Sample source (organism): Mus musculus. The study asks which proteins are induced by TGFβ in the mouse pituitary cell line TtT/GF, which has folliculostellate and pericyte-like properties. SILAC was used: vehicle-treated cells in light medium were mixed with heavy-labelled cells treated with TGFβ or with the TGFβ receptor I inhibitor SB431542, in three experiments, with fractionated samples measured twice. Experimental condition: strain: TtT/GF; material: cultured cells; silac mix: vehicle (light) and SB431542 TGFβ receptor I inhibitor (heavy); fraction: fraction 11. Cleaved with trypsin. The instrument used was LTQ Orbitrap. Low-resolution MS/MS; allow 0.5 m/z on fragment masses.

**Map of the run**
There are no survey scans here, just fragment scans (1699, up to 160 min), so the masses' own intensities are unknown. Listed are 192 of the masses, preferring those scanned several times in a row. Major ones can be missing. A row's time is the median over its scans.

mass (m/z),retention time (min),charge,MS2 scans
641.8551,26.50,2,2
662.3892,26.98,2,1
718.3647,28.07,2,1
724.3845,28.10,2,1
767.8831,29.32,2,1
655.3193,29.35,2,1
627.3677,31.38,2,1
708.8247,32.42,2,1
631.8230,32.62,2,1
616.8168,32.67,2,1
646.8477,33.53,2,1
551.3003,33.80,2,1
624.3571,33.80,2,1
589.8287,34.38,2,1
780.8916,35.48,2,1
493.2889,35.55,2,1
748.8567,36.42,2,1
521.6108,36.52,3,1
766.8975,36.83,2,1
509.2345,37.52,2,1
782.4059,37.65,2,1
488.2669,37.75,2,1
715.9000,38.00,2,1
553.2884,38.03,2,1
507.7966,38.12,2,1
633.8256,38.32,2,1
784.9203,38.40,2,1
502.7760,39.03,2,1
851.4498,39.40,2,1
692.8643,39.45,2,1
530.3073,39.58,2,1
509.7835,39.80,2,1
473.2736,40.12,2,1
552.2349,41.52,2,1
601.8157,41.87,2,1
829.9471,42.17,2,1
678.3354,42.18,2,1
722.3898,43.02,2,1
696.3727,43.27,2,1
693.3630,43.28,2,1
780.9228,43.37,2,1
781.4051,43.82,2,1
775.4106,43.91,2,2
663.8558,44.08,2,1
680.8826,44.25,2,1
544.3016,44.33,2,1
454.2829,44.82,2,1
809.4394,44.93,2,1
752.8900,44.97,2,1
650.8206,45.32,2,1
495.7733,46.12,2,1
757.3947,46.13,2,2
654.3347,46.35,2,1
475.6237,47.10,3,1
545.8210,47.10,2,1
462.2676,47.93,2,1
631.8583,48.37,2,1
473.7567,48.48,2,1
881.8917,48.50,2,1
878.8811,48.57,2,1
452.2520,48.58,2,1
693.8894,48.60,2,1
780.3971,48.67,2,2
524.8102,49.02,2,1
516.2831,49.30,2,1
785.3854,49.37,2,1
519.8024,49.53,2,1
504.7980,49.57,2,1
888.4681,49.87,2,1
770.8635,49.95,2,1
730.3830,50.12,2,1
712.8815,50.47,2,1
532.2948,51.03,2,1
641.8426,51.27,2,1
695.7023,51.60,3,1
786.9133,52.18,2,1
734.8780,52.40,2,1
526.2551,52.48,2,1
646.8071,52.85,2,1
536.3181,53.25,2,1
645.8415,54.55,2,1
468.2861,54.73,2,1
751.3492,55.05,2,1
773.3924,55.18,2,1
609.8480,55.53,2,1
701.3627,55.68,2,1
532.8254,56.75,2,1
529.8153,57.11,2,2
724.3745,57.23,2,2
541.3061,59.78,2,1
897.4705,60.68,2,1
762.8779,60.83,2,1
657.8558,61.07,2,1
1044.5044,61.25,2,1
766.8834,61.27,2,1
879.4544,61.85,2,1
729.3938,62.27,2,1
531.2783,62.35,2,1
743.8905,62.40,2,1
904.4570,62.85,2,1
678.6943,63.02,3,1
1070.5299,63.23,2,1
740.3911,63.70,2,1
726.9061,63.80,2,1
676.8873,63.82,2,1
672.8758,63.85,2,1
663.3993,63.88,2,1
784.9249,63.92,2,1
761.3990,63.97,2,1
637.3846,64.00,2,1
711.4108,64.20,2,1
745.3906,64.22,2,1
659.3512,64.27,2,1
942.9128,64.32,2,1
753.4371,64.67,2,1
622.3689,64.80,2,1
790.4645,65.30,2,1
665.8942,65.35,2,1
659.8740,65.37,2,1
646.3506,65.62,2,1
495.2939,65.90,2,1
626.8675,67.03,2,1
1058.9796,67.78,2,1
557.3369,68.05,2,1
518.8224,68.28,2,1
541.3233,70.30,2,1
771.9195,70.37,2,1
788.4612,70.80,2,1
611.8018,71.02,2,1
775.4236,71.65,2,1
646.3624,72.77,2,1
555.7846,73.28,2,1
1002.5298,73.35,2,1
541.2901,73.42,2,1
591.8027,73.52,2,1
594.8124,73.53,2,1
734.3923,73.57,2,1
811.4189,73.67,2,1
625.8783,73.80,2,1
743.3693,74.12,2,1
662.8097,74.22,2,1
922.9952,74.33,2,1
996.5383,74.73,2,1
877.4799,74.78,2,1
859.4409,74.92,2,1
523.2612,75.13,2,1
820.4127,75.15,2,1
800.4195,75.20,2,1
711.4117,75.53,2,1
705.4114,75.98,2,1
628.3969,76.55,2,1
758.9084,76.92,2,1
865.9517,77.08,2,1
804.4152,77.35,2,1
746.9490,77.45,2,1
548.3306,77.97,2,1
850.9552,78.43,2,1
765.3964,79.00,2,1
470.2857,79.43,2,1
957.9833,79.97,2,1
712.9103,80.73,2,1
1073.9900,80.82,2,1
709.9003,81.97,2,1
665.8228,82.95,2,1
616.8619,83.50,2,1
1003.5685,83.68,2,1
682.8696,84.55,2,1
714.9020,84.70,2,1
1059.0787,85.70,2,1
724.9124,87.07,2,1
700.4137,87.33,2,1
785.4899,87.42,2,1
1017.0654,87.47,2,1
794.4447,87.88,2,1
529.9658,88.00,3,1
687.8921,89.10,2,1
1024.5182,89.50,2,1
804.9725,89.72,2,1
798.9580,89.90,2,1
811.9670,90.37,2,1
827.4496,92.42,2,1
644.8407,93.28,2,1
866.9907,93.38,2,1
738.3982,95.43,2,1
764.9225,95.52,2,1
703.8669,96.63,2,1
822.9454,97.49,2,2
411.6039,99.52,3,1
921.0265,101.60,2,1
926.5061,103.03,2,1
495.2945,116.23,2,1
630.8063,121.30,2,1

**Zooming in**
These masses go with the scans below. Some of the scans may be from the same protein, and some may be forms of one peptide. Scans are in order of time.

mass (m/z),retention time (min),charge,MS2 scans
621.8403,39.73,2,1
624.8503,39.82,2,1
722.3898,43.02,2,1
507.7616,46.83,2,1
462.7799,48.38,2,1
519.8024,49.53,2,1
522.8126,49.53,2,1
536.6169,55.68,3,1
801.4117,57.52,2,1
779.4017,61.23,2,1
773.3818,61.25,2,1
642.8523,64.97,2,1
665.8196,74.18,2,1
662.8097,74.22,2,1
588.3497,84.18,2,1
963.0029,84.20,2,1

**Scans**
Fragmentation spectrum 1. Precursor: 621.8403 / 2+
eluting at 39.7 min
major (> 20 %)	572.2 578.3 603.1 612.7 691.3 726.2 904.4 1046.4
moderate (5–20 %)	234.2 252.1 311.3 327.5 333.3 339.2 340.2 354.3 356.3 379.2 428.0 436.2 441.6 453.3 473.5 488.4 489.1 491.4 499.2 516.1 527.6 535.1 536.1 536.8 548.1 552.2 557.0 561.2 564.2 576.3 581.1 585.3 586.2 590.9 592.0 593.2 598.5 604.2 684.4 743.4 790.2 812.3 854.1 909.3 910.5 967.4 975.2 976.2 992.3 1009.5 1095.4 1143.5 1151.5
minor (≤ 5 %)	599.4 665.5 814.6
Annotation: 234.2 (y2), 339.2 (b4), 436.2 (b5-NH3), 453.3 (b5), 488.4 (y9 2+), 491.4 (y4), 535.1 (b6-NH3), 552.2 (b6), 561.2 (y5-NH3), 572.2 (y11 2+), 578.3 (y5), 612.7 (precursor-H2O 2+), 665.5 (b7), 691.3 (y6), 790.2 (y7), 904.4 (y8), 1009.5 (b10), 1046.4 (y10), 1143.5 (y11)
Best hit: VPAANVLSQESK, 99%

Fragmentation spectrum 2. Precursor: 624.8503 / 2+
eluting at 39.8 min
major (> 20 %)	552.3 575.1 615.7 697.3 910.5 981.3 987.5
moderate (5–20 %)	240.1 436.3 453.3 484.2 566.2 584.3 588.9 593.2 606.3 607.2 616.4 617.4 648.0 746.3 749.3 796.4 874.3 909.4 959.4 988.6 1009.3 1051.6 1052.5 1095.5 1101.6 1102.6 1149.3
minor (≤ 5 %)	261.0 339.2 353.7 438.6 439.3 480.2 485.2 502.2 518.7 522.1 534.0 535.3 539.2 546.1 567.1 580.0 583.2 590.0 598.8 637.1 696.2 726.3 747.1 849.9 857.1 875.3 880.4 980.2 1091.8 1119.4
Compared with scan 1, this peptide measures about 6.02 Da heavier. Recurring here: scan 1's b4, b5 and b6. Moved by the same mass: that scan's y5 to 584.3, y6 to 697.3, y7 to 796.4, y8 to 910.5, y10 to 1052.5.
Annotation: 240.1 (y2 or a3), 339.2 (b4), 436.3 (b5-NH3), 453.3 (b5), 480.2 (y4-NH3), 535.3 (b6-NH3), 552.3 (b6), 566.2 (y5-H2O or y11-H2O 2+), 575.1 (y11 2+), 584.3 (y5), 615.7 (precursor-H2O 2+), 697.3 (y6), 796.4 (y7), 880.4 (b9), 910.5 (y8), 1052.5 (y10)
Best hit: VPAANVLSQESK(+6), 99%

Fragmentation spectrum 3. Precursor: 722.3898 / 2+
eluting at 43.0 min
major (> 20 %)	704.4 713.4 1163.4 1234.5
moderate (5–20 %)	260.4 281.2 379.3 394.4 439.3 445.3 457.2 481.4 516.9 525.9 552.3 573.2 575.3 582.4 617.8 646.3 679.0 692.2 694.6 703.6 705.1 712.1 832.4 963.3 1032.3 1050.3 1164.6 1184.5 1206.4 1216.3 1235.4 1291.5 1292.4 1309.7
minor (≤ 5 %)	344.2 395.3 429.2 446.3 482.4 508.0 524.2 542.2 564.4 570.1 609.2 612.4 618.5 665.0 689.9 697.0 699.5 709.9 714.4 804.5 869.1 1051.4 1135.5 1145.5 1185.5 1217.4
Annotation: 260.4 (b2), 281.2 (y3), 429.2 (b4-NH3), 481.4 (y5), 525.9 (b10 2+), 564.4 (y11 2+), 575.3 (b5), 612.4 (y6), 617.8 (b12 2+), 713.4 (precursor-H2O 2+), 832.4 (b8), 963.3 (b9), 1032.3 (b10-H2O), 1050.3 (b10), 1051.4 (b10 M+1), 1135.5 (a11), 1145.5 (b11-H2O), 1163.4 (b11), 1164.6 (b11 M+1), 1184.5 (y12), 1185.5 (y12 M+1), 1234.5 (b12), 1235.4 (b12 M+1), 1291.5 (b13), 1292.4 (b13 M+1)
Best hit: R(+6)PGEEGTVMSLAGK(+6), 98%

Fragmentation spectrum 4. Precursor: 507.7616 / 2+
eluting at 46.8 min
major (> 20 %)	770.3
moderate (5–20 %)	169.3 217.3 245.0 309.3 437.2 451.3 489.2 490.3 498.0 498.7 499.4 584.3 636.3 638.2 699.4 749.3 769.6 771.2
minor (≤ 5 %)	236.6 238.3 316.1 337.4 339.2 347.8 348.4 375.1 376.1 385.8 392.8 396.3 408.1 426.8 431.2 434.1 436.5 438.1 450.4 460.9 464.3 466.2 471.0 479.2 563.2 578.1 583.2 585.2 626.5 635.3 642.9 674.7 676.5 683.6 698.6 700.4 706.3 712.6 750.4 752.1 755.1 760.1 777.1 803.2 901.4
Annotation: 217.3 (a2), 238.3 (y2), 245.0 (b2), 309.3 (y3), 316.1 (b3), 385.8 (y7 2+), 431.2 (b4), 437.2 (y4), 438.1 (y4 M+1), 451.3 (y8 2+), 498.7 (precursor-H2O 2+), 578.1 (b5), 584.3 (y5), 585.2 (y5 M+1), 699.4 (y6), 700.4 (y6 M+1), 770.3 (y7), 771.2 (y7 M+1), 901.4 (y8)
Best hit: LMADFQAGR(+6), 99%

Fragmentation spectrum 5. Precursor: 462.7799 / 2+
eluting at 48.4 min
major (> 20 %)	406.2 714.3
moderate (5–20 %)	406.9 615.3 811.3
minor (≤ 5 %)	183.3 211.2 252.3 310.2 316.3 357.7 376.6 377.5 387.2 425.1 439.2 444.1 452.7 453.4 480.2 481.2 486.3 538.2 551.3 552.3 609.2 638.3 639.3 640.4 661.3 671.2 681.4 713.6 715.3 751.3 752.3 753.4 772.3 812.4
Annotation: 183.3 (a2), 211.2 (b2), 357.7 (y6 2+), 406.2 (y7 2+), 486.3 (y4), 615.3 (y5), 714.3 (y6), 715.3 (y6 M+1), 811.3 (y7), 812.4 (y7 M+1)
Best hit: LPVEVAYK(+6), 99%

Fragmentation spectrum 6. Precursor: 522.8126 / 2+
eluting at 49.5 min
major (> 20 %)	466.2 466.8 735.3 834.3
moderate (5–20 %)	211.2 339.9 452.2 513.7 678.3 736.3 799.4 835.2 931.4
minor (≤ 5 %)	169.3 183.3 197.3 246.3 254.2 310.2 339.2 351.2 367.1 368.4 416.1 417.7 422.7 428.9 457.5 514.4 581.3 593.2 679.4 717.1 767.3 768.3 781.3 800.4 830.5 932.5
Annotation: 211.2 (b2), 310.2 (b3), 339.2 (a4), 339.9 (y6 2+), 351.2 (y3), 367.1 (b4), 417.7 (y8 2+), 452.2 (y4), 466.2 (y9 2+), 513.7 (precursor-H2O 2+), 593.2 (b6), 678.3 (y6), 679.4 (y6 M+1), 735.3 (y7), 736.3 (y7 M+1), 834.3 (y8), 835.2 (y8 M+1), 931.4 (y9), 932.5 (y9 M+1)
Best hit: IPVGPETLGR(+6), 99%

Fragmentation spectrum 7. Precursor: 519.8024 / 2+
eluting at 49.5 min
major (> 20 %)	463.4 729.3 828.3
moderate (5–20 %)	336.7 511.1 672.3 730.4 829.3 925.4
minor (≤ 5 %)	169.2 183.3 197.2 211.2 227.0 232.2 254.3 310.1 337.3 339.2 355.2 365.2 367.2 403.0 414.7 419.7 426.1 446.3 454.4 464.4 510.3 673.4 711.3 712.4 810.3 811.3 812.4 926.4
Compared with scan 6, the neutral mass is about 6.02 Da lighter. The peaks in common include that scan's b2, b3 and b4. Shifted by that mass, divided by the ion's charge: scan 6's y6 to 672.3, y6 2+ to 336.7, y7 to 729.3, y8 to 828.3, y9 to 925.4.
Annotation: 211.2 (b2), 310.1 (b3), 336.7 (y6 2+), 339.2 (a4), 367.2 (b4), 454.4 (y9-H2O 2+), 463.4 (y9 2+), 672.3 (y6), 673.4 (y6 M+1), 729.3 (y7), 730.4 (y7 M+1), 810.3 (y8-H2O), 811.3 (y8-NH3), 812.4 (y8-NH3 M+1), 828.3 (y8), 829.3 (y8 M+1), 925.4 (y9), 926.4 (y9 M+1)
Best hit: IPVGPETLGR, 99%

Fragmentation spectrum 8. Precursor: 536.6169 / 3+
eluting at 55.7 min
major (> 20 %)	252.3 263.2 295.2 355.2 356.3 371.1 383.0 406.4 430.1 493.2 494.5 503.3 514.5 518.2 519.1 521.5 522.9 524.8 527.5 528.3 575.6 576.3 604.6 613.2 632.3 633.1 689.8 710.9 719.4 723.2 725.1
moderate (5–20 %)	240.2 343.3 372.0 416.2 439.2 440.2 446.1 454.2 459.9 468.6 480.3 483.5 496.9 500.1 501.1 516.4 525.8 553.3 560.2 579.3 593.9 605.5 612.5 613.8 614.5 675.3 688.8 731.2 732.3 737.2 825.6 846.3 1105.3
Annotation: 252.3 (y2), 406.4 (y4), 439.2 (y8 2+), 503.3 (y5), 553.3 (b10 2+), 613.2 (y11 2+), 632.3 (y6), 719.4 (y13 2+)
Best hit: VALVYGQMNEPPGAR(+6), 99%

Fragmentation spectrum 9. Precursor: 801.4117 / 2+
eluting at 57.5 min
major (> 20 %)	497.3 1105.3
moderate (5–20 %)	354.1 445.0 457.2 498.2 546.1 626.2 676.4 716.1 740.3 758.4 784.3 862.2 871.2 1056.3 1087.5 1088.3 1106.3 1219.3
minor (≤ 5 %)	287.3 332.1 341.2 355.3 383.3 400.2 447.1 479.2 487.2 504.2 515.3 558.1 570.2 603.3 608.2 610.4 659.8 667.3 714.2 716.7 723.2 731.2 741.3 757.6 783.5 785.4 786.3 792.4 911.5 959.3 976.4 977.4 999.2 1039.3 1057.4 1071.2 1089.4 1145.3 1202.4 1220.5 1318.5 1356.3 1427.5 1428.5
Against scan 8, this peptide measures about 6.02 Da lighter. Shifted by that mass: scan 8's y4 to 400.2, y5 to 497.3, y6 to 626.2.
Annotation: 400.2 (y4), 479.2 (y5-H2O), 497.3 (y5), 498.2 (y5 M+1), 546.1 (b5), 626.2 (y6), 659.8 (y12 2+), 731.2 (b7), 740.3 (y7), 741.3 (y7 M+1), 792.4 (precursor-H2O 2+), 862.2 (b8), 871.2 (y8), 976.4 (b9), 977.4 (b9 M+1), 999.2 (y9), 1039.3 (y10-NH3), 1056.3 (y10), 1057.4 (y10 M+1), 1087.5 (b10-H2O), 1088.3 (b10-NH3), 1089.4 (b10-NH3 M+1), 1105.3 (b10), 1106.3 (b10 M+1), 1219.3 (y11), 1220.5 (y11 M+1), 1427.5 (b14), 1428.5 (b14 M+1)
Best hit: VALVYGQMNEPPGAR, 99%

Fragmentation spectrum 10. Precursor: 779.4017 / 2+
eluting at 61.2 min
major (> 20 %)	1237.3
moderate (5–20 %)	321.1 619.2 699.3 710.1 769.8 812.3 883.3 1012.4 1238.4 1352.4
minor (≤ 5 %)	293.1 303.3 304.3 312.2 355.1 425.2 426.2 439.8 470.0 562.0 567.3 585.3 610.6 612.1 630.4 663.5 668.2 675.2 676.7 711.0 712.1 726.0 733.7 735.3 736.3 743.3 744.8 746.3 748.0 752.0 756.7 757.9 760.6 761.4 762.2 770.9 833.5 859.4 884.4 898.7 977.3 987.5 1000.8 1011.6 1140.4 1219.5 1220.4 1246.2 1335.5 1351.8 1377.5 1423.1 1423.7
Annotation: 303.3 (b3-H2O), 321.1 (b3), 585.3 (y4), 619.2 (y10 2+), 675.2 (b6), 676.7 (y11 2+), 699.3 (y5), 812.3 (y6), 859.4 (b8), 883.3 (y7), 884.4 (y7 M+1), 1012.4 (y8), 1220.4 (y10-NH3), 1237.3 (y10), 1238.4 (y10 M+1), 1352.4 (y11), 1423.7 (y12)
Best hit: K(+6)ADPQEAINC(cam)LMR(+6), 99%

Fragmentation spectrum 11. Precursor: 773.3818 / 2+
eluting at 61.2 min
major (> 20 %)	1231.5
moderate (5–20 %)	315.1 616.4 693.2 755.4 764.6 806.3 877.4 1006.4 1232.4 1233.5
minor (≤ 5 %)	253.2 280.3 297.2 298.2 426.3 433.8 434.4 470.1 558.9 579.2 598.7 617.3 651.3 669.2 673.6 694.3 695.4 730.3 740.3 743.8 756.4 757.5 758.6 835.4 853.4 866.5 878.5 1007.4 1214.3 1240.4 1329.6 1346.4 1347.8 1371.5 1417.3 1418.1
Annotation: 297.2 (b3-H2O), 315.1 (b3), 579.2 (y4), 616.4 (y10 2+), 651.3 (b6-H2O), 669.2 (b6), 673.6 (y11 2+), 693.2 (y5), 694.3 (y5 M+1), 740.3 (b7), 806.3 (y6), 835.4 (b8-H2O), 853.4 (b8), 877.4 (y7), 878.5 (y7 M+1), 1006.4 (y8), 1007.4 (y8 M+1), 1231.5 (y10), 1232.4 (y10 M+1)
Best hit: KADPQEAINC(cam)LMR, 99%

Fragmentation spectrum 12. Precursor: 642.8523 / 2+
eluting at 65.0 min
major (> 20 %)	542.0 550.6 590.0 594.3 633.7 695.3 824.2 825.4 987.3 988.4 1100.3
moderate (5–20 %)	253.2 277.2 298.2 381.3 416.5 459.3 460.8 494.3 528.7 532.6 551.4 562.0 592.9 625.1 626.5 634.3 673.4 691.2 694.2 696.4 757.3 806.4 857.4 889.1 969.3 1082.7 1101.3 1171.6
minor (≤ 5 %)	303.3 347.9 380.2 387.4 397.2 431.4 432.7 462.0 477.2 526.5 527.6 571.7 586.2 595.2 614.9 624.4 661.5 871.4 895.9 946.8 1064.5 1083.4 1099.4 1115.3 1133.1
Annotation: 298.2 (b3), 494.3 (y8 2+), 550.6 (y9 2+), 586.2 (y10 2+), 590.0 (b5), 594.3 (y5), 595.2 (y5 M+1), 633.7 (precursor-H2O 2+), 691.2 (b6), 695.3 (y6), 696.4 (y6 M+1), 806.4 (y7-H2O), 824.2 (y7), 825.4 (y7 M+1), 871.4 (b8-H2O), 969.3 (y8-H2O), 987.3 (y8), 988.4 (y8 M+1), 1083.4 (y9-NH3), 1100.3 (y9), 1101.3 (y9 M+1), 1171.6 (y10)
Best hit: IALYETPTGWK(+6), 99%

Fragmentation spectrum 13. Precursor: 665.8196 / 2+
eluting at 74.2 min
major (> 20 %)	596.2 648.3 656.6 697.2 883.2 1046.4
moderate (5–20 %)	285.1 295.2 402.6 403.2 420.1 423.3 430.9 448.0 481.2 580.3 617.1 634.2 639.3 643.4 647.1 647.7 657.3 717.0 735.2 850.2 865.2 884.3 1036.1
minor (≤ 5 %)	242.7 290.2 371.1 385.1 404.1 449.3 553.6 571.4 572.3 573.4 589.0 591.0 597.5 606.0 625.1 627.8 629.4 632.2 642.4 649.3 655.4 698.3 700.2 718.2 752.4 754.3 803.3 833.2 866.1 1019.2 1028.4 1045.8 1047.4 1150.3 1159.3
Annotation: 285.1 (b3), 420.1 (a4), 448.0 (b4), 481.2 (y3), 580.3 (y8 2+), 596.2 (y4), 617.1 (b5-NH3), 634.2 (b5), 656.6 (precursor-H2O 2+), 697.2 (y5), 698.3 (y5 M+1), 735.2 (b6), 833.2 (b7-NH3), 850.2 (b7), 865.2 (y6-H2O), 866.1 (y6-H2O M+1), 883.2 (y6), 884.3 (y6 M+1), 1046.4 (y7), 1047.4 (y7 M+1), 1150.3 (b9)
Best hit: GNLYWTDWNR(+6), 99%

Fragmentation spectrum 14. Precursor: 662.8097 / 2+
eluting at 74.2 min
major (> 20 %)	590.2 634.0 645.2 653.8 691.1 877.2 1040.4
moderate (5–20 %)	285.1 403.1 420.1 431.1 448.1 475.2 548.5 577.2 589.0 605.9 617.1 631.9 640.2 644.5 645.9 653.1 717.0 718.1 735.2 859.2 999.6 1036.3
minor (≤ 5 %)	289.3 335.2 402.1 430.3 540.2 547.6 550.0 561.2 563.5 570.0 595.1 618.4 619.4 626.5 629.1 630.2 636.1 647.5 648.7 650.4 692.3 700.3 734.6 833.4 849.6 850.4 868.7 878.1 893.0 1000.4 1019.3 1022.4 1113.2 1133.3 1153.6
Relative to scan 13, the neutral mass is about 6.02 Da lighter. Shared peaks include that scan's b3, b4 and b6. Shifted by that mass: that scan's y3 to 475.2, y4 to 590.2, y5 to 691.1, y6 to 877.2, y7 to 1040.4.
Annotation: 285.1 (b3), 420.1 (a4), 431.1 (b4-NH3), 448.1 (b4), 475.2 (y3), 577.2 (y8 2+), 590.2 (y4), 617.1 (b5-NH3), 634.0 (b5 or y9 2+), 653.8 (precursor-H2O 2+), 691.1 (y5), 692.3 (y5 M+1), 735.2 (b6), 833.4 (b7-NH3), 859.2 (y6-H2O), 877.2 (y6), 878.1 (y6 M+1), 1019.3 (b8-NH3), 1022.4 (y7-H2O), 1036.3 (b8), 1040.4 (y7), 1153.6 (y8)
Best hit: GNLYWTDWNR, 99%

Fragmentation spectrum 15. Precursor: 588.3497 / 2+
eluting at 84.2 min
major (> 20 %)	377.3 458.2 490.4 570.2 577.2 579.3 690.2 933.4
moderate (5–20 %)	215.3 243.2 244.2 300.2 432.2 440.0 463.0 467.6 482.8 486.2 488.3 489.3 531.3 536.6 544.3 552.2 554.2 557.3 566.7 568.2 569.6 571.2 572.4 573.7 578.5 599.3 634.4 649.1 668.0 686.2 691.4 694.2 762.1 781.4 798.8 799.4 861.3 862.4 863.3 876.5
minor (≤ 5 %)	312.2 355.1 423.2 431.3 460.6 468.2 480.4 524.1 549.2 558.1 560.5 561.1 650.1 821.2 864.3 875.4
Annotation: 243.2 (b2), 300.2 (b3), 377.3 (y3), 458.2 (a4), 468.2 (b4-H2O), 486.2 (b4), 490.4 (y4), 577.2 (y5), 579.3 (precursor-H2O 2+), 599.3 (b5), 686.2 (b6), 690.2 (y6), 691.4 (y6 M+1), 781.4 (b7-H2O), 799.4 (b7), 876.5 (y7), 933.4 (y8)
Best hit: LEGWLSLPVR(+6), 99%

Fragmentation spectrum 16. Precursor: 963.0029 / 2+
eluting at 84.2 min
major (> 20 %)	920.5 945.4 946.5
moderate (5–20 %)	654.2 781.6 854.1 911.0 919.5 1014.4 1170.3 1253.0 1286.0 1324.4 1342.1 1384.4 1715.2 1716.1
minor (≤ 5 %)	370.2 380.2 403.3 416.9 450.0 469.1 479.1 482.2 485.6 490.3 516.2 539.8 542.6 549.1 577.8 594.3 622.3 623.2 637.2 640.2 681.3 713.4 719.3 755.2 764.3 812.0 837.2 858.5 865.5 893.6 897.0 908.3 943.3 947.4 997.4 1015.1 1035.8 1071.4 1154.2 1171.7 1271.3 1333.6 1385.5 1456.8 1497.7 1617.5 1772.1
Annotation: 469.1 (y4), 622.3 (b6-H2O), 637.2 (y6-NH3), 640.2 (b6), 654.2 (y6), 755.2 (b7), 854.1 (y8), 997.4 (y9-NH3), 1014.4 (y9), 1071.4 (b10), 1170.3 (y11), 1384.4 (y13), 1385.5 (y13 M+1), 1497.7 (y14)
Best hit: VSQLLVDGVC(cam)TVANC(cam)VGK(+6), 99%

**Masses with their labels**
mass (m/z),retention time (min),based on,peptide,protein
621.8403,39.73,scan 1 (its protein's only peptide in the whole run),VPAANVLSQESK,Ivd (rests on one peptide)
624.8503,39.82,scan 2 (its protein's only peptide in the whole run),VPAANVLSQESK(+6),Ivd (rests on one peptide)
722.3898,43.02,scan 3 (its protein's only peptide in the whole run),R(+6)PGEEGTVMSLAGK(+6),Tomm40 (rests on one peptide)
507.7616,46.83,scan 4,LMADFQAGR(+6),Plec
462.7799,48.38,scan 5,LPVEVAYK(+6),Plec
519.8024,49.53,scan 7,IPVGPETLGR,Atp5f1b
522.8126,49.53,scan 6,IPVGPETLGR(+6),Atp5f1b
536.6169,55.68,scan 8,VALVYGQMNEPPGAR(+6),Atp5f1b
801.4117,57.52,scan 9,VALVYGQMNEPPGAR,Atp5f1b
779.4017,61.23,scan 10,K(+6)ADPQEAINC(cam)LMR(+6),Napa
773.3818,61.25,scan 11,KADPQEAINC(cam)LMR,Napa
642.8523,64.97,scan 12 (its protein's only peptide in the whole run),IALYETPTGWK(+6),Pgm1 (rests on one peptide)
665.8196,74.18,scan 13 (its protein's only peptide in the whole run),GNLYWTDWNR(+6),Nid1 (or a close relative) (rests on one peptide)
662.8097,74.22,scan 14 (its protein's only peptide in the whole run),GNLYWTDWNR,Nid1 (or a close relative) (rests on one peptide)
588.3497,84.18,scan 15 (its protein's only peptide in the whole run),LEGWLSLPVR(+6),Rock2 (rests on one peptide)
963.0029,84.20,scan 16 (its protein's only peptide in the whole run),VSQLLVDGVC(cam)TVANC(cam)VGK(+6),Spart (rests on one peptide)

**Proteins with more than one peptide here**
- Scans 4 and 5: 2 peptides of Plectin (Plec, Q9QXS1). These scans cover residues 3748-3756 and 4205-4212 of its 4691 residues.
- Scans 6, 7, 8 and 9: 2 peptides of ATP synthase F(1) complex catalytic subunit beta, mitochondrial (Atp5f1b, P56480). These scans cover residues 134-143 and 265-279 of its 529 residues.